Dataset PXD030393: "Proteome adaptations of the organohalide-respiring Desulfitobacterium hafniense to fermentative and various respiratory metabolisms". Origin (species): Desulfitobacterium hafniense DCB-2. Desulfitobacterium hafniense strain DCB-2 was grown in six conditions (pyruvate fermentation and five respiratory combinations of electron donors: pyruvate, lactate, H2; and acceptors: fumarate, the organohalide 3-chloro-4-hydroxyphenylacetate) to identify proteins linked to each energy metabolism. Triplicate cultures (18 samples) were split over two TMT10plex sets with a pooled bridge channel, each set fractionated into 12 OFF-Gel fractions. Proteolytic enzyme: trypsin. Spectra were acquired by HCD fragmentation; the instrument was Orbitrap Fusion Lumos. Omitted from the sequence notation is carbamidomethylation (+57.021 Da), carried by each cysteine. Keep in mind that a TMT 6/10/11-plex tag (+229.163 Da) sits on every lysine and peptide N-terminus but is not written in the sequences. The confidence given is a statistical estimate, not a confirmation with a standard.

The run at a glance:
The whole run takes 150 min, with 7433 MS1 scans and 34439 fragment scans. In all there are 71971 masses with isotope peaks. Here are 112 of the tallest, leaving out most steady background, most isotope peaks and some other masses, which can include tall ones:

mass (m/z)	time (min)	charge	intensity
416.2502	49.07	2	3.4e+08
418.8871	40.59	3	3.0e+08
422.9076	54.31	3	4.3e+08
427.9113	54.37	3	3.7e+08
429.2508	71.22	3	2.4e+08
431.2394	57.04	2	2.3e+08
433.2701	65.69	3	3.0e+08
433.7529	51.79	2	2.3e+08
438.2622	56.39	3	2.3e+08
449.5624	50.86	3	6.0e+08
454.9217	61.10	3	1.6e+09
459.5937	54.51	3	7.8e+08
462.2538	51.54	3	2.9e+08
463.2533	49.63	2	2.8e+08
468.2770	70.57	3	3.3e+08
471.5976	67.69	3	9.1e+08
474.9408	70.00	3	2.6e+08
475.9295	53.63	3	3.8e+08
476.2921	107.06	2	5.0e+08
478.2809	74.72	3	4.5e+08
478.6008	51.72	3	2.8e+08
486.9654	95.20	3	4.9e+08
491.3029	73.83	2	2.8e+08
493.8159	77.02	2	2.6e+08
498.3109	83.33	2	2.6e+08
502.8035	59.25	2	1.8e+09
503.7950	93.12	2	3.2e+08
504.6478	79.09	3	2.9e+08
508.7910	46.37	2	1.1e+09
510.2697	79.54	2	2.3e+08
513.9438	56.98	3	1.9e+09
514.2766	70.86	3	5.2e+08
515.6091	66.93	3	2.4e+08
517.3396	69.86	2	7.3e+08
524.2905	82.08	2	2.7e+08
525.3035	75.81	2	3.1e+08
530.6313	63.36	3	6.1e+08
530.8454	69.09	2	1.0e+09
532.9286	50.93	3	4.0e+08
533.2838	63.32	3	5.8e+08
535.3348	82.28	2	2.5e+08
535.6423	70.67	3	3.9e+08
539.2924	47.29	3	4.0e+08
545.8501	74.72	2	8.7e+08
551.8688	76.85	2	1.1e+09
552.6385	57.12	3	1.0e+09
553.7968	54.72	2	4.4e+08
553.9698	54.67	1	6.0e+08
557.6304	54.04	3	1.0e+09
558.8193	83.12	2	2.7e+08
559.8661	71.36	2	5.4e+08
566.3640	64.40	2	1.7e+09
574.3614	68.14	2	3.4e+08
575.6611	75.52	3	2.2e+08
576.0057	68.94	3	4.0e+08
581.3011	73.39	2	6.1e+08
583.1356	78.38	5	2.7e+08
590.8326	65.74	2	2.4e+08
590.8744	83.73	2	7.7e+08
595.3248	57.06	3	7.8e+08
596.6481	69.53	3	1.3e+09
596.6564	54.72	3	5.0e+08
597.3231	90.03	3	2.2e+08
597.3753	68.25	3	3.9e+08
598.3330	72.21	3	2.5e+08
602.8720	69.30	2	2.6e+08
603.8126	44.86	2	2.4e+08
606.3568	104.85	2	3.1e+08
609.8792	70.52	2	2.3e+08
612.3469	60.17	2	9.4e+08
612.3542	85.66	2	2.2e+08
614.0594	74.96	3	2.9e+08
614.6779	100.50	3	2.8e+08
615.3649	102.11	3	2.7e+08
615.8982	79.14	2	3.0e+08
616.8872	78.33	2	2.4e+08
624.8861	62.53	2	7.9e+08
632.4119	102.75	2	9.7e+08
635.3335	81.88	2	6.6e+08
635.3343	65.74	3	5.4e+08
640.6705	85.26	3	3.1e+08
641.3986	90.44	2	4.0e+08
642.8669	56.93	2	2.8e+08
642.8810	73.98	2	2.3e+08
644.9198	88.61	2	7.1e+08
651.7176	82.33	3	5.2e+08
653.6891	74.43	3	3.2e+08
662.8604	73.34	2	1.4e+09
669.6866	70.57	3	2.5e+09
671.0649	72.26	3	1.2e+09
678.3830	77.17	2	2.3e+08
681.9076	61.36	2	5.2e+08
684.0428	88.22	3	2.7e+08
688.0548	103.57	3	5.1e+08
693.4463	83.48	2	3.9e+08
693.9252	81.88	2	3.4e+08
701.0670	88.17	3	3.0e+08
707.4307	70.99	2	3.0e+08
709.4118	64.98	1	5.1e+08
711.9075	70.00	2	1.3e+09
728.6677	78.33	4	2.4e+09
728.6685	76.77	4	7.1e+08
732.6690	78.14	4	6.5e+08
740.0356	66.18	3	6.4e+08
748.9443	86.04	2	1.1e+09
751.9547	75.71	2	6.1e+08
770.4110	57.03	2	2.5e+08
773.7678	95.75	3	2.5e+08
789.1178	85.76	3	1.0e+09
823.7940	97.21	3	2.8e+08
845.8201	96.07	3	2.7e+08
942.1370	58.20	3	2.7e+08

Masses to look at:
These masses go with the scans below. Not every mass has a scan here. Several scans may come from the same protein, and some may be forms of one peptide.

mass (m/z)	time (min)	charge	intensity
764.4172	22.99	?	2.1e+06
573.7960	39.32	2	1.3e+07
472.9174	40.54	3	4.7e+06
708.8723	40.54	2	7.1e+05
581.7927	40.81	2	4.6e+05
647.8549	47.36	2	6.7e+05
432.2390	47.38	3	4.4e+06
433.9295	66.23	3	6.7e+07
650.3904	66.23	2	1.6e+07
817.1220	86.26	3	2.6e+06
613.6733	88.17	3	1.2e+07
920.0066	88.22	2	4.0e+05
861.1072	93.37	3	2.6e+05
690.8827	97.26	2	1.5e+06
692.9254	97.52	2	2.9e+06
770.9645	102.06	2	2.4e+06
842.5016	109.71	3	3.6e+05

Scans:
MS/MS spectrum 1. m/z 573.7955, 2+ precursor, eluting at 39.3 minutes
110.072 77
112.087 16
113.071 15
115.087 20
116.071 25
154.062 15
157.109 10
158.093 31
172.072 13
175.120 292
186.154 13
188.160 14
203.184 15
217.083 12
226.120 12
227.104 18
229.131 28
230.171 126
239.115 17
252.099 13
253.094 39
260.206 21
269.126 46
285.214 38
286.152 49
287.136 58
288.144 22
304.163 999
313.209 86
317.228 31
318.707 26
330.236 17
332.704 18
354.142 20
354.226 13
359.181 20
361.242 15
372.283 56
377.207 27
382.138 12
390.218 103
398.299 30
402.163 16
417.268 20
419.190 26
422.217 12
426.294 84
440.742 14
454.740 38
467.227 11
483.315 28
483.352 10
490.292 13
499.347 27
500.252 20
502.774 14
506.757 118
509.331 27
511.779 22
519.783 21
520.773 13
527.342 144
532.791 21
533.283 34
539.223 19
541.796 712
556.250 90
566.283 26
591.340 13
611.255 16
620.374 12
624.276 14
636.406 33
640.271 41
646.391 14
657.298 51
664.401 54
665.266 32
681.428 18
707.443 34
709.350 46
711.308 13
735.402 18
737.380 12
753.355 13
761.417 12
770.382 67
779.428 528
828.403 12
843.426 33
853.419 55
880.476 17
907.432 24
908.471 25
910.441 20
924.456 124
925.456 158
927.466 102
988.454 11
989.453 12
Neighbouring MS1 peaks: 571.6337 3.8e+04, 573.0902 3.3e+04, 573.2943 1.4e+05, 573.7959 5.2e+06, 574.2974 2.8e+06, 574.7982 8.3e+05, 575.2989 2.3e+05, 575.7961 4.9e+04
Candidate: M(+15.99)LTHDER
P(correct): 99%
Alternative assignments: -
Source protein: Transcriptional regulator, AsnC family (Dhaf_2404, B8FTJ8)
Annotation:
immonium H	110.072
immonium R-NH3	112.087
y1-H2O	157.109
y1-NH3	158.093
y1	175.120
intact tag	230.171
y2-H2O	286.152
y2-NH3	287.136
y2	304.163
internal THD	354.142
b1	377.207
internal HDE	382.138
y3-NH3	402.163
y3	419.190
b5^2+	422.217
b2-CH4SO	426.294
internal LTHD	467.227
b2	490.292
b3-CH4SO	527.342
y4-NH3	539.223
precursor-CH4SO^2+	541.796
y4	556.250
b3	591.340
y5-NH3	640.271
y5	657.298
b4-CH4SO	664.401
y6-NH3	753.355
y6	770.382
b5-CH4SO	779.428
b5	843.426
b6-CH4SO	908.471

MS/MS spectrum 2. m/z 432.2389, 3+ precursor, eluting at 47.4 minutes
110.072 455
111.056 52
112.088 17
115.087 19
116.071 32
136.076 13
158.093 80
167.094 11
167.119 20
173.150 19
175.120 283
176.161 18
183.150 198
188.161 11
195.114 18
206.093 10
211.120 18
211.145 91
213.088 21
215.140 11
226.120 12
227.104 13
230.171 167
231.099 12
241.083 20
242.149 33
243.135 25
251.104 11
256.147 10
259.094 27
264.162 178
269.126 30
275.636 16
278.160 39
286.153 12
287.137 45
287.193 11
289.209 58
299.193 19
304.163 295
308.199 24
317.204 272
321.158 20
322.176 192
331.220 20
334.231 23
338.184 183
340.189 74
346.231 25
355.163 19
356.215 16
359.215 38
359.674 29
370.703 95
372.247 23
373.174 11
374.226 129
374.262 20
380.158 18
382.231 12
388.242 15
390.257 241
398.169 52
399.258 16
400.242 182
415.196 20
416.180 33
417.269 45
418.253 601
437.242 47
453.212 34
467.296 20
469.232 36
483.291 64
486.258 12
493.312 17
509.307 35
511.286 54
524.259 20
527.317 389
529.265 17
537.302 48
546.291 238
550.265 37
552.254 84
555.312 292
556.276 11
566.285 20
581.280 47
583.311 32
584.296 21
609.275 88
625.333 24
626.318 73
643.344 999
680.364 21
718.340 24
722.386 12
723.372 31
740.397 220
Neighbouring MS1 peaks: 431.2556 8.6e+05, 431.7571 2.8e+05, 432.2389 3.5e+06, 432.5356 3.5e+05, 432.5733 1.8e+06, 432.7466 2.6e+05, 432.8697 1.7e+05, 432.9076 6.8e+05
Candidate: STHPPIEER
P(correct): 99%
Alternative assignments: -
Source protein: Protease HtpX homolog (htpX, B8G2E4)
Annotation:
immonium H	110.072
immonium R-NH3	112.088
y1-NH3	158.093
internal PP-CO	167.119
y1	175.120
internal PI-CO	183.150
internal PP	195.114
internal PI	211.145
internal IE-CO	215.140
intact tag	230.171
internal EE-CO	231.099
internal EE-H2O	241.083
internal IE	243.135
internal EE	259.094
b3^2+	278.160
y2-H2O	286.153
y2-NH3	287.137
a1	289.209
y2	304.163
internal PPI	308.199
b1	317.204
y5^2+	322.176
internal PIE	340.189
y6^2+	370.703
a2	390.257
b2-H2O	400.242
y3-H2O	415.196
y3-NH3	416.180
b2	418.253
internal PPIE	437.242
internal PIEE	469.232
a3	527.317
y4-NH3	529.265
b3-H2O	537.302
y4	546.291
b3	555.312
internal PPIEE	566.285
y5-H2O	625.333
y5-NH3	626.318
y5	643.344
y6-H2O	722.386
y6-NH3	723.372
y6	740.397

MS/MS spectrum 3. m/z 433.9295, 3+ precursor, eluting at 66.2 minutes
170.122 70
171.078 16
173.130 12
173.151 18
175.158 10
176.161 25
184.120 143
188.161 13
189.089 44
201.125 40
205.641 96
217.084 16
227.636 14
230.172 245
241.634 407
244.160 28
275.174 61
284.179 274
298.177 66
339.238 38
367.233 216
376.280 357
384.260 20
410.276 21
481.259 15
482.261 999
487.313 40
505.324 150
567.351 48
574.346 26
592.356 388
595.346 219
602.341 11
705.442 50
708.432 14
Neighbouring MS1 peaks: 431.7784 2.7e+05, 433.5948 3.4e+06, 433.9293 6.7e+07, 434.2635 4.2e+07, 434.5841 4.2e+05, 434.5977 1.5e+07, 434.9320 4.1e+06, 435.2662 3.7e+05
Candidate: HDLLSEK
P(correct): 99%
Alternative assignments: -
Source protein: L-threonine dehydratase (ilvA, B8FYH6)
Annotation:
internal LS-CO	173.130
b1^2+	184.120
internal SE-CO	189.089
internal LS	201.125
internal SE	217.084
intact tag	230.172
b2^2+	241.634
y2-H2O^2+	244.160
b3^2+	298.177
a1	339.238
b1	367.233
y1	376.280
b2	482.261
y2-H2O	487.313
y2	505.324
a3	567.351
y3-H2O	574.346
y3	592.356
b3	595.346
y4	705.442
b4	708.432

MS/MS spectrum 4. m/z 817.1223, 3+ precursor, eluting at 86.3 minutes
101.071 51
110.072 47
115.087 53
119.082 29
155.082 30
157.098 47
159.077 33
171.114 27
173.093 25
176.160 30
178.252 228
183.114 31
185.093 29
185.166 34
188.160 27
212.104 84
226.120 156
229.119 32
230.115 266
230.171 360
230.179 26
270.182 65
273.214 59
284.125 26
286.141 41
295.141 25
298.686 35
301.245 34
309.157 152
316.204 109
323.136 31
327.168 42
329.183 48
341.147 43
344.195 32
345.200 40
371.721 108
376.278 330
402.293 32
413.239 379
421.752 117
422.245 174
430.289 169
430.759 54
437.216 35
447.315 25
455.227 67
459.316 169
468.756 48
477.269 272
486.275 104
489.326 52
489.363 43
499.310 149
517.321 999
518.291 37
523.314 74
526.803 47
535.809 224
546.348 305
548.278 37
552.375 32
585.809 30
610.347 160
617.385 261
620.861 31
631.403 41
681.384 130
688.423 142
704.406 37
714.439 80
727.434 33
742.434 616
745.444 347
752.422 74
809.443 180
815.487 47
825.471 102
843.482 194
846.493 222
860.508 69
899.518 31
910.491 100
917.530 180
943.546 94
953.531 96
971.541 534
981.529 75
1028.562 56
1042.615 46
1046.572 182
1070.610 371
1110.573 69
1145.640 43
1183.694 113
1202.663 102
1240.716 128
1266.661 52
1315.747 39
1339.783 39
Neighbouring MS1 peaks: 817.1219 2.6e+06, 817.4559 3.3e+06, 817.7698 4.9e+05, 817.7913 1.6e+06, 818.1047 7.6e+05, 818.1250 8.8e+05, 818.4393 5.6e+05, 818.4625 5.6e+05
Candidate: SLSPQTQVIGVEATGAASM(+15.99)K
P(correct): 99%
Alternative assignments: -
Source protein: L-threonine dehydratase (ilvA, B8FYH6)
Annotation:
immonium Q	101.071
internal AT-H2O	155.082
internal GV	157.098
internal TG	159.077
internal IG	171.114
internal AT	173.093
internal SP	185.093
internal QT-H2O	212.104
internal PQ	226.120
internal VE	229.119
internal QT	230.115
intact tag	230.171
internal VIG	270.182
internal GVE	286.141
internal PQT-H2O	309.157
internal PQT	327.168
internal TQV	329.183
y1	376.278
a2	402.293
b2	430.289
internal PQTQ	455.227
y2-CH4SO	459.316
a3	489.326
b3-H2O	499.310
b3	517.321
y2	523.314
y3-CH4SO	546.348
y3	610.347
y4-CH4SO	617.385
y4	681.384
y5-CH4SO	688.423
a5	714.439
b5	742.434
y6-CH4SO	745.444
y5	752.422
y6	809.443
a6	815.487
b6-H2O	825.471
b6	843.482
y7-CH4SO	846.493
y7	910.491
y8-CH4SO	917.530
a7	943.546
b7-H2O	953.531
b7	971.541
y8	981.529
a8	1042.615
y9-CH4SO	1046.572
b8	1070.610
y9	1110.573
y10-CH4SO	1145.640
b9	1183.694
y11-CH4SO	1202.663
b10	1240.716
y11	1266.661
y12-CH4SO	1315.747
b11	1339.783

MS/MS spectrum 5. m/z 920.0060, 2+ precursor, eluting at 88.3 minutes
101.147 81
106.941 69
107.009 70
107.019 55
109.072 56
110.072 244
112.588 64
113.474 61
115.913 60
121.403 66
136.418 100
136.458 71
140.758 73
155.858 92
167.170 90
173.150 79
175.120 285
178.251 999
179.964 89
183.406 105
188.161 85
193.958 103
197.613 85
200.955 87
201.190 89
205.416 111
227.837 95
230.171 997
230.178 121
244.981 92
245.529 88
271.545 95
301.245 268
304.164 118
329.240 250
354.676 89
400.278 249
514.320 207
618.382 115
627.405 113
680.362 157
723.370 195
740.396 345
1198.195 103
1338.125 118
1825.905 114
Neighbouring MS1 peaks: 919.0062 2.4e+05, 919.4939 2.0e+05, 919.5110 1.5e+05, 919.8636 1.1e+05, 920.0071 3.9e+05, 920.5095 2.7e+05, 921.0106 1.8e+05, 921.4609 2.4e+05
Compared with scan 2, the neutral mass is about 544.30 Da heavier. The peaks in common include that scan's y1, y2 and y6.
Candidate: VANLFSTHPPIEER
P(correct): 99%
Alternative assignments: -
Source protein: Protease HtpX homolog (htpX, B8G2E4)
Annotation:
immonium H	110.072
y1	175.120
intact tag	230.171
a1	301.245
y2	304.164
b1	329.240
b2	400.278
b3	514.320
b4	627.405
y6-NH3	723.370
y6	740.396

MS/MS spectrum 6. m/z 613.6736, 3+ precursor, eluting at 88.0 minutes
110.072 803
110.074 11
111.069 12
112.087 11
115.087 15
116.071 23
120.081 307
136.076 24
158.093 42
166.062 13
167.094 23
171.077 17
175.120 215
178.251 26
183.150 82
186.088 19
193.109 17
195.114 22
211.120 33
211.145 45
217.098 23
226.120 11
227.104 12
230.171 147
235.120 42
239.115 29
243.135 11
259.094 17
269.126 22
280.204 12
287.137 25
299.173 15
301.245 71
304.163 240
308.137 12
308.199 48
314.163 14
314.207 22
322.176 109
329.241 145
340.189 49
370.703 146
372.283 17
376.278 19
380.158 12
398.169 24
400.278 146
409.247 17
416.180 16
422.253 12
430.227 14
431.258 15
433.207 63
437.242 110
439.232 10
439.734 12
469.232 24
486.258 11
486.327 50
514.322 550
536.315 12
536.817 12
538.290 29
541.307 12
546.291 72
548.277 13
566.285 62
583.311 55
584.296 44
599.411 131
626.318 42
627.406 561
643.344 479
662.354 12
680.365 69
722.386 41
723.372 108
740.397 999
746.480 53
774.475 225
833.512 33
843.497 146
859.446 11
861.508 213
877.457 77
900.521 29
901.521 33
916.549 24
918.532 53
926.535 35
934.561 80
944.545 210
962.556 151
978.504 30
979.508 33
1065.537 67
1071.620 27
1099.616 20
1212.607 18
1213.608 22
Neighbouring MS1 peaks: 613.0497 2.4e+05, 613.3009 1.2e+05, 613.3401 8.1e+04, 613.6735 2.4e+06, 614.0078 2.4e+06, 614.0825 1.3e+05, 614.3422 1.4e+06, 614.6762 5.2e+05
The same neutral mass as scan 5, at another charge and at about the same time. Shared peaks include that scan's b1, b2, b3, b4, y1, y2 and y6.
Candidate: VANLFSTHPPIEER
P(correct): 99%
Alternative assignments: -
Source protein: Protease HtpX homolog (htpX, B8G2E4)
Annotation:
immonium H	110.072
immonium R-NH3	112.087
immonium F	120.081
y1-NH3	158.093
y1	175.120
internal PI-CO	183.150
internal AN	186.088
internal PP	195.114
internal TH-CO	211.120
internal PI	211.145
intact tag	230.171
internal HP	235.120
internal TH	239.115
internal IE	243.135
internal EE	259.094
y2-NH3	287.137
internal ANL	299.173
a1	301.245
y2	304.163
internal PPI	308.199
y5^2+	322.176
b1	329.241
internal PIE	340.189
y6^2+	370.703
a2	372.283
b2	400.278
y3-NH3	416.180
y7-H2O^2+	430.227
y3	433.207
internal PPIE	437.242
y7^2+	439.232
internal PIEE	469.232
a3	486.327
b3	514.322
b8-H2O^2+	541.307
y4	546.291
internal PPIEE	566.285
a4	599.411
y5-NH3	626.318
b4	627.406
y5	643.344
y6-H2O	722.386
y6-NH3	723.372
y6	740.397
a5	746.480
b5	774.475
a6	833.512
b6-H2O	843.497
y7-H2O	859.446
b6	861.508
y7	877.457
a7	934.561
b7-H2O	944.545
b7	962.556
y8	978.504
y8 M+1	979.508
y9	1065.537
a8	1071.620
b8	1099.616
y10	1212.607
y10 M+1	1213.608

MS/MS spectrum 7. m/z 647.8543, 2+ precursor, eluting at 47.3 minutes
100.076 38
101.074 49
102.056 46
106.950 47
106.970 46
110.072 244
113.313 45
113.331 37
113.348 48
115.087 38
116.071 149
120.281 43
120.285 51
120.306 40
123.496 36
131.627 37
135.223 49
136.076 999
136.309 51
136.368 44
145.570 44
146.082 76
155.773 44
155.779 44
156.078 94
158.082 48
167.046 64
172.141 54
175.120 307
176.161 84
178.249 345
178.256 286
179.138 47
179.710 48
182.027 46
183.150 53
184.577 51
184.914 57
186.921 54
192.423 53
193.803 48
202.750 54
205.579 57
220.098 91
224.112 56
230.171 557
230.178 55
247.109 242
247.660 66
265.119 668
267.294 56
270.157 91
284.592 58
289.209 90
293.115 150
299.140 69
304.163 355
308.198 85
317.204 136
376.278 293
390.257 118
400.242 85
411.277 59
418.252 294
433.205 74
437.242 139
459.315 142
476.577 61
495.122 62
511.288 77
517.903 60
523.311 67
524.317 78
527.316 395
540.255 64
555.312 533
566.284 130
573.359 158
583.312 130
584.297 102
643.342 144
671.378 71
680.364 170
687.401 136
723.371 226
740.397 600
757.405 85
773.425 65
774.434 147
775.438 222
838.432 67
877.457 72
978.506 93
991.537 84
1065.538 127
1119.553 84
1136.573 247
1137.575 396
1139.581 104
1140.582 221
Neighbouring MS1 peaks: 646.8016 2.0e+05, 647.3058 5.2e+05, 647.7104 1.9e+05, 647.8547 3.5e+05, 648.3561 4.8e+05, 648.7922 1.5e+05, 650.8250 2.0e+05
The same neutral mass as scan 2, at another charge and at about the same time. The peaks in common include that scan's b1, b2, b3, y1, y2, y5 and y6.
Candidate: STHPPIEER
P(correct): 99%
Alternative assignments: -
Source protein: Protease HtpX homolog (htpX, B8G2E4)
Annotation:
immonium E	102.056
immonium H	110.072
y1	175.120
intact tag	230.171
a1	289.209
y2	304.163
internal PPI	308.198
b1	317.204
a2	390.257
b2-H2O	400.242
b2	418.252
y3	433.205
internal PPIE	437.242
a3	527.316
b3	555.312
internal PPIEE	566.284
y5	643.342
y6-NH3	723.371
y6	740.397
y7	877.457
y8	978.506
b7	991.537

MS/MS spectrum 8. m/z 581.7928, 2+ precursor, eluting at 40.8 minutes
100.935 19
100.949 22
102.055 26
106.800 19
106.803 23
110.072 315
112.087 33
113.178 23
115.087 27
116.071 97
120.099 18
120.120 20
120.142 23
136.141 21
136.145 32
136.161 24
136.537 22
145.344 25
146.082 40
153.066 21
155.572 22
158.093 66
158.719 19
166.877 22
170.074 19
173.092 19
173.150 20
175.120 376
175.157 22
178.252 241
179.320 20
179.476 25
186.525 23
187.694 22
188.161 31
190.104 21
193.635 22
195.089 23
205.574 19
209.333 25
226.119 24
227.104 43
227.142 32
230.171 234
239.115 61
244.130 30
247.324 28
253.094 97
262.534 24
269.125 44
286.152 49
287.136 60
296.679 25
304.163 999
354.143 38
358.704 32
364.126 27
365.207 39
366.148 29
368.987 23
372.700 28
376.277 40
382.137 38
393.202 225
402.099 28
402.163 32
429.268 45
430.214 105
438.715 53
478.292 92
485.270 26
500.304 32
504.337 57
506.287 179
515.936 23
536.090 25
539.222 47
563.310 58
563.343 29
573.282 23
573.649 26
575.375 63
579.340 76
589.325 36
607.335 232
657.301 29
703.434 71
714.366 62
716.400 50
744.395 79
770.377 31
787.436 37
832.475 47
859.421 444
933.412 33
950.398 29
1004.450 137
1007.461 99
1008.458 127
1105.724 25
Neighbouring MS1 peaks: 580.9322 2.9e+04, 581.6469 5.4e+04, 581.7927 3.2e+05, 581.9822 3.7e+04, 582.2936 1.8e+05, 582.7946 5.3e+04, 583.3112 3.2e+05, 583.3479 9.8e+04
Compared with scan 1, the neutral mass is about 15.99 Da heavier. Recurring here: scan 1's y1, y2, y5 and y6. Moved by the same mass, divided by the ion's charge: that scan's b1 to 393.202, b2 to 506.287, b3 to 607.335, b5 to 859.421, b5^2+ to 430.214.
Candidate: M(+31.99)LTHDER
P(correct): 90%
Alternative assignments: -
Source protein: Transcriptional regulator, AsnC family (Dhaf_2404, B8FTJ8)
Annotation:
immonium E	102.055
immonium H	110.072
immonium R-NH3	112.087
y1-NH3	158.093
y1	175.120
intact tag	230.171
internal TH	239.115
internal HD	253.094
y2-H2O	286.152
y2-NH3	287.136
y2	304.163
internal THD	354.143
internal HDE-H2O	364.126
a1	365.207
b4^2+	372.700
internal HDE	382.137
b1	393.202
y3-NH3	402.163
b5^2+	430.214
a2	478.292
b2	506.287
y4-NH3	539.222
precursor-NH3^2+	573.282
a3	579.340
b3-H2O	589.325
b3	607.335
y5	657.301
a4	716.400
b4	744.395
y6	770.377
b5	859.421

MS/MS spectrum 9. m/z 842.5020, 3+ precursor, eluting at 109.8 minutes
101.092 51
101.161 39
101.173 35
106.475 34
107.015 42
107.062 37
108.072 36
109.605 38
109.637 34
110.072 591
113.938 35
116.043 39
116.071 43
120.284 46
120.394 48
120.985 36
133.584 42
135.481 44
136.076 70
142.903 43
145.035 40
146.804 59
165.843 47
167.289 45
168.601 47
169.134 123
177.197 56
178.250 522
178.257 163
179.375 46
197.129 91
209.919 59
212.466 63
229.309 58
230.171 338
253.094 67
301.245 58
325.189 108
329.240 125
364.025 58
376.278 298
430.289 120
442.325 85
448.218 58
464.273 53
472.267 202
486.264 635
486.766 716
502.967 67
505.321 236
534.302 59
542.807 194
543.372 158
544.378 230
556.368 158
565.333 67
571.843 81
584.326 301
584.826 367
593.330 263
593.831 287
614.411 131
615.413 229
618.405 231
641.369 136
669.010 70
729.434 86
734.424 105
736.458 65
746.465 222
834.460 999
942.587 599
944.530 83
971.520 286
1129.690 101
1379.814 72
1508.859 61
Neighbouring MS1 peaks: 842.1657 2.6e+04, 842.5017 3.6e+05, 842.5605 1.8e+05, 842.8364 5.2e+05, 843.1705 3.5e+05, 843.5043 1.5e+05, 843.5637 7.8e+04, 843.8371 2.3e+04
Candidate: VLNYDHITLVSVPVQLEK
P(correct): 99%
Alternative assignments: -
Source protein: histidine kinase (Dhaf_0916, B8FY92)
Annotation:
immonium H	110.072
immonium Y	136.076
internal VP-CO	169.134
internal VP	197.129
intact tag	230.171
internal DH	253.094
a1	301.245
internal PVQ	325.189
b1	329.240
y1	376.278
b2	442.325
b6^2+	486.264
b6^2+ M+1	486.766
y2	505.321
b7^2+	542.807
b3	556.368
b8-H2O^2+	584.326
b8-H2O^2+ M+1	584.826
b8^2+	593.330
b8^2+ M+1	593.831
y3	618.405
y4-NH3	729.434
y4	746.465
b5	834.460
y6	942.587
b6	971.520

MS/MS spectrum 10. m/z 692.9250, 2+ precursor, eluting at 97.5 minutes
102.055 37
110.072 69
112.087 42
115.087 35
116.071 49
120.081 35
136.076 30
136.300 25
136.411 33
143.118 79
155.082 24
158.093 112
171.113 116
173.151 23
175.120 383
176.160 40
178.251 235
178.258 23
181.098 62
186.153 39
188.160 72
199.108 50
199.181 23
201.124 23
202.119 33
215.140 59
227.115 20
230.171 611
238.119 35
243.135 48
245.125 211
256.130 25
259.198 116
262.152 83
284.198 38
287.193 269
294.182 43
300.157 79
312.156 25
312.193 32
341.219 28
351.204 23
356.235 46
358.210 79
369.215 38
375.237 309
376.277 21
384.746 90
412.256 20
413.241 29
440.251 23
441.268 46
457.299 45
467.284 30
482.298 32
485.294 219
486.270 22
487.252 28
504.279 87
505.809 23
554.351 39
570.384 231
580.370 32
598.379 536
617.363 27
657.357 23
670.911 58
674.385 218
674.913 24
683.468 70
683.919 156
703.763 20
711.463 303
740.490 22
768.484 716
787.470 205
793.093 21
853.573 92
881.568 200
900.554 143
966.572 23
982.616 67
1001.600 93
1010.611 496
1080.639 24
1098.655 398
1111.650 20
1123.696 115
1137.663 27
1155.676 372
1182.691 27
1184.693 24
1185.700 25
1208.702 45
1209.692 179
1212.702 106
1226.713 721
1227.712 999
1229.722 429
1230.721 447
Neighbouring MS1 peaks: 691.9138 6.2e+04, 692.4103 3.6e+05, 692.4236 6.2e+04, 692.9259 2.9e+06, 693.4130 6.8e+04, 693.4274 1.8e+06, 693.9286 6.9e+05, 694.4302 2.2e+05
Candidate: GPTLIGIELSR
P(correct): 99%
Alternative assignments: -
Source protein: L-threonine dehydratase (ilvA, B8FYH6)
Annotation:
immonium E	102.055
immonium R-NH3	112.087
internal IG-CO	143.118
y1-NH3	158.093
internal IG	171.113
y1	175.120
internal PT-H2O	181.098
internal PT	199.108
internal LS	201.124
internal TL	215.140
intact tag	230.171
internal IE	243.135
y2-NH3	245.125
a1	259.198
y2	262.152
internal LIG	284.198
b1	287.193
internal PTL-H2O	294.182
internal GIE	300.157
internal PTL	312.193
y3-NH3	358.210
y3	375.237
internal IGIE	413.241
a3	457.299
b3-H2O	467.284
internal PTLIG	482.298
b3	485.294
y4-H2O	486.270
y4-NH3	487.252
y4	504.279
a4	570.384
b4-H2O	580.370
b4	598.379
y5	617.363
y6-NH3	657.357
y6	674.385
a5	683.468
precursor-H2O^2+	683.919
b5	711.463
a6	740.490
b6	768.484
y7	787.470
a7	853.573
b7	881.568
y8	900.554
a8	982.616
y9	1001.600
b8	1010.611
y10-H2O	1080.639
y10	1098.655
b9	1123.696

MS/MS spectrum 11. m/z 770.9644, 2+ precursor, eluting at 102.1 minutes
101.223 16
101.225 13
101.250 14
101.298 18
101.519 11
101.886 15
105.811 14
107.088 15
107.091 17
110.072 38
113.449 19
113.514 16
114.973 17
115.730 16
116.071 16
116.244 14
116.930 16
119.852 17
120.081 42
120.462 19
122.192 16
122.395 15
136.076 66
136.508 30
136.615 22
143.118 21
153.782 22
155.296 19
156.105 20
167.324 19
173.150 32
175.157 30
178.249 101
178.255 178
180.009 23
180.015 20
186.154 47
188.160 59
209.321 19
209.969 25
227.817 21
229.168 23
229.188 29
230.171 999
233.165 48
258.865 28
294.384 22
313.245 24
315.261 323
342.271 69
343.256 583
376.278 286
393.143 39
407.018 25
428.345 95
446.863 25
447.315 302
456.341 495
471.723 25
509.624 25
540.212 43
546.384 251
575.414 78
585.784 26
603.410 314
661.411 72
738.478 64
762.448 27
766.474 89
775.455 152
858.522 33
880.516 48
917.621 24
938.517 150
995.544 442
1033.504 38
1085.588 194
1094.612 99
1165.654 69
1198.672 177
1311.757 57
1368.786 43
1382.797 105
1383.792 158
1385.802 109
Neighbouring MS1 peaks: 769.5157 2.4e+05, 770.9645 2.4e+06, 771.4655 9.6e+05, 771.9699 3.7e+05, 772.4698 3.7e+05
Candidate: LLFYNDVAK
P(correct): 99%
Alternative assignments: -
Source protein: histidine kinase (Dhaf_0916, B8FY92)
Annotation:
immonium F	120.081
immonium Y	136.076
intact tag	230.171
a1	315.261
b1	343.256
y1	376.278
internal YND	393.143
a2	428.345
y2	447.315
b2	456.341
internal FYND	540.212
y3	546.384
a3	575.414
b3	603.410
y4	661.411
a4	738.478
precursor-NH3^2+	762.448
b4	766.474
y5	775.455
b5	880.516
y6	938.517
b6	995.544
y7	1085.588
b7	1094.612
b8	1165.654
y8	1198.672

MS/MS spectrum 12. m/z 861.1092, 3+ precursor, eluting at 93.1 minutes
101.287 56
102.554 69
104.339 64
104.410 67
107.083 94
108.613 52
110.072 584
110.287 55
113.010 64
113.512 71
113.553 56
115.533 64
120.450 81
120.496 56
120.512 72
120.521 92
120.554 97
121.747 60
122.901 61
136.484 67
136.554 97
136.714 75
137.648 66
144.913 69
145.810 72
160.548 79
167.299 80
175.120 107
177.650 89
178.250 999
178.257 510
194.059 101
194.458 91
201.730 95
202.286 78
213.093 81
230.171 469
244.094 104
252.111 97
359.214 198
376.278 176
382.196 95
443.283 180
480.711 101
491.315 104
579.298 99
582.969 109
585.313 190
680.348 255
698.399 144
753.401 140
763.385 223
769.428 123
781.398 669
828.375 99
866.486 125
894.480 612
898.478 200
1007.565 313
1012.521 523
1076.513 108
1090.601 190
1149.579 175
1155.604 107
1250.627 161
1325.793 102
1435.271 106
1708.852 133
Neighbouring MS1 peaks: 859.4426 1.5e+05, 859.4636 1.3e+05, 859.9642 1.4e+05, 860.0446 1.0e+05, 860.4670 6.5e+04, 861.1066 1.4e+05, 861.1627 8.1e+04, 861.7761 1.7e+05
Candidate: EYGTTILM(+15.99)ITHNEAIAAM(+15.99)ANR
P(correct): 70%
Alternative assignments: -
Source protein: ABC transporter related (Dhaf_1693, B8FPS5), if the peptide is right
Annotation:
immonium H	110.072
y1	175.120
intact tag	230.171
b1	359.214
b3	579.298
y6-CH4SO	585.313
b4	680.348
y7-CH4SO	698.399
b11^2+	753.401
b5-H2O	763.385
b5	781.398
a6	866.486
b6	894.480
y9-CH4SO	898.478
b7	1007.565
y10-CH4SO	1012.521
y10	1076.513
b8-CH4SO	1090.601
y11-CH4SO	1149.579
y12-CH4SO	1250.627

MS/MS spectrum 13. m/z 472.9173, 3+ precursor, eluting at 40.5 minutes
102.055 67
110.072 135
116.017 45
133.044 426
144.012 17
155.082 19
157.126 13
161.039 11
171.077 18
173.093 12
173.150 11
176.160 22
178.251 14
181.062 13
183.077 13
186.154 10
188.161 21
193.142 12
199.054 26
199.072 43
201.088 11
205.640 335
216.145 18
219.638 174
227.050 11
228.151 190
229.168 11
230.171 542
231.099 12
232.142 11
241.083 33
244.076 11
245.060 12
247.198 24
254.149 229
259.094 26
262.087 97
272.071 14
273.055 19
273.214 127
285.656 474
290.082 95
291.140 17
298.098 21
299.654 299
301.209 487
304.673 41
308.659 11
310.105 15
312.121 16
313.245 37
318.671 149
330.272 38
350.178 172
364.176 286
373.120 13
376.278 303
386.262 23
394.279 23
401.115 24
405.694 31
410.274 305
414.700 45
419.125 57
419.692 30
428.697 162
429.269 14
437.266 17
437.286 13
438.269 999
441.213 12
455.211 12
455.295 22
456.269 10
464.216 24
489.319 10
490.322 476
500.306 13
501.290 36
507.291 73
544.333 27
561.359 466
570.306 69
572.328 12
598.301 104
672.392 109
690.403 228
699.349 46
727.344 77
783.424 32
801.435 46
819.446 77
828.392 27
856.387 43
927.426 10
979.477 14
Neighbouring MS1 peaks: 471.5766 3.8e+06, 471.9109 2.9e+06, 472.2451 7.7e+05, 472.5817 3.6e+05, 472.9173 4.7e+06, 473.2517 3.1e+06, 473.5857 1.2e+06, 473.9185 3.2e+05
Candidate: AHCEEANK
P(correct): 99%
Alternative assignments: -
Source protein: L-threonine dehydratase (ilvA, B8FYH6)
Annotation:
immonium E	102.055
immonium H	110.072
immonium C(cam)	133.044
internal EA-CO	173.093
internal EA-H2O	183.077
internal EA	201.088
b2^2+	219.638
intact tag	230.171
internal EE-CO	231.099
internal EE-H2O	241.083
internal EE	259.094
internal CE-CO	262.087
internal CE-H2O	272.071
a1	273.214
internal CE	290.082
internal HC	298.098
b3^2+	299.654
b1	301.209
b4^2+	364.176
y1	376.278
internal CEE-H2O	401.115
a2	410.274
internal CEE	419.125
b5-H2O^2+	419.692
b5^2+	428.697
b2	438.269
b6-H2O^2+	455.211
b6^2+	464.216
y2	490.322
y3-NH3	544.333
y3	561.359
a3	570.306
b3	598.301
y4-H2O	672.392
y4	690.403
a4	699.349
b4	727.344
y5-H2O	801.435
y5	819.446
a5	828.392
b5	856.387
b6	927.426
y6	979.477

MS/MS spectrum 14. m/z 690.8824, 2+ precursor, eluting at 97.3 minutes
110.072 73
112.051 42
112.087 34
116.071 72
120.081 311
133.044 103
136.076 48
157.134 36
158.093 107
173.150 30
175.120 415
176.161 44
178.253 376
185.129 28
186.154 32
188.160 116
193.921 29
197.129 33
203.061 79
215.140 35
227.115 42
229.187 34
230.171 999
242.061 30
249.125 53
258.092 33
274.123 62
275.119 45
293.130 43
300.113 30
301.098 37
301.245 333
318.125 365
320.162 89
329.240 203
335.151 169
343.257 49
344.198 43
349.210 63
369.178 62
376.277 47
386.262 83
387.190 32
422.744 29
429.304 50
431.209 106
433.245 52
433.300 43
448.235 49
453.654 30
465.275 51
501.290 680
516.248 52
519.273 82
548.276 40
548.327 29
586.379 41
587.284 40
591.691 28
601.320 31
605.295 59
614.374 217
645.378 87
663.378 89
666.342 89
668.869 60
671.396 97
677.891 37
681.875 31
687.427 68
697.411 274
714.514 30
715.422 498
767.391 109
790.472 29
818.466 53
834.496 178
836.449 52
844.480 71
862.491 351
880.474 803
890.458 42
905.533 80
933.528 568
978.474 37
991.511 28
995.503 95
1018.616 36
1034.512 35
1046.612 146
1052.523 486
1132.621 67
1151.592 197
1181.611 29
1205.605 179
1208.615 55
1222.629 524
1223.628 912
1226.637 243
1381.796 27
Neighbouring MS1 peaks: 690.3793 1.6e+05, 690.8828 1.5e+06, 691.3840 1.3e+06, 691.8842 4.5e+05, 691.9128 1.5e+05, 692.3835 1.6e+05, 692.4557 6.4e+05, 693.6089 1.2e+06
Candidate: VGDLTFAICR
P(correct): 99%
Alternative assignments: -
Source protein: L-threonine dehydratase (ilvA, B8FYH6)
Annotation:
immonium R-NH3	112.087
immonium F	120.081
immonium C(cam)	133.044
internal AI-CO	157.134
y1-NH3	158.093
y1	175.120
internal AI	185.129
internal LT-H2O	197.129
internal LT	215.140
intact tag	230.171
internal TF	249.125
internal IC	274.123
a1	301.245
y2-NH3	318.125
internal TFA	320.162
b1	329.240
y2	335.151
b2	386.262
internal GDLT	387.190
y3-NH3	431.209
internal LTFA	433.245
y3	448.235
b3	501.290
y4	519.273
a4	586.379
b4	614.374
y5	666.342
precursor-H2O^2+	681.875
a5	687.427
b5-H2O	697.411
b5	715.422
y6	767.391
a6	834.496
b6-H2O	844.480
b6	862.491
y7	880.474
a7	905.533
b7	933.528
y8-NH3	978.474
y8	995.503
a8	1018.616
y9-H2O	1034.512
b8	1046.612
y9	1052.523

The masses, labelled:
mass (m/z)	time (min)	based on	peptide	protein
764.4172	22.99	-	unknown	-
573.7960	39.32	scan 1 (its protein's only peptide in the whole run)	M(+15.99)LTHDER	Transcriptional regulator, AsnC family (B8FTJ8) (rests on one peptide)
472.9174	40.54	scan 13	AHCEEANK	ilvA
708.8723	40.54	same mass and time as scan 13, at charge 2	AHCEEANK	ilvA
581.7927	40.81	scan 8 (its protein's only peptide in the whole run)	M(+31.99)LTHDER	Transcriptional regulator, AsnC family (B8FTJ8) (rests on one peptide)
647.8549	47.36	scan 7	STHPPIEER	htpX
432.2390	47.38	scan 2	STHPPIEER	htpX
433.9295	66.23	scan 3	HDLLSEK	ilvA
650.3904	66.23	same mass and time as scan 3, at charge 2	HDLLSEK	ilvA
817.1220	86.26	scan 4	SLSPQTQVIGVEATGAASM(+15.99)K	ilvA
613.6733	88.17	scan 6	VANLFSTHPPIEER	htpX
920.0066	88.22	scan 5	VANLFSTHPPIEER	htpX
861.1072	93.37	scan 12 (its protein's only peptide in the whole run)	EYGTTILM(+15.99)ITHNEAIAAM(+15.99)ANR (uncertain)	ABC transporter related (B8FPS5), if the peptide is right (rests on one peptide)
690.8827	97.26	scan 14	VGDLTFAICR	ilvA
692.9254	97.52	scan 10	GPTLIGIELSR	ilvA
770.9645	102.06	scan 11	LLFYNDVAK	histidine kinase (B8FY92)
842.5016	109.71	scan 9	VLNYDHITLVSVPVQLEK	histidine kinase (B8FY92)

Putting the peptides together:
- Scans 2, 5, 6 and 7: 2 peptides of Protease HtpX homolog (htpX, B8G2E4). These scans cover residues 262-275 of its 285 residues.
- Scans 3, 4, 10, 13 and 14: 5 peptides of L-threonine dehydratase (ilvA, B8FYH6). These scans cover residues 28-34, 138-145, 197-216, 242-251 and 373-383 of its 415 residues.
- Scans 9 and 11: 2 peptides of histidine kinase (Dhaf_0916, B8FY92). These scans cover residues 137-154 and 278-286 of its 599 residues.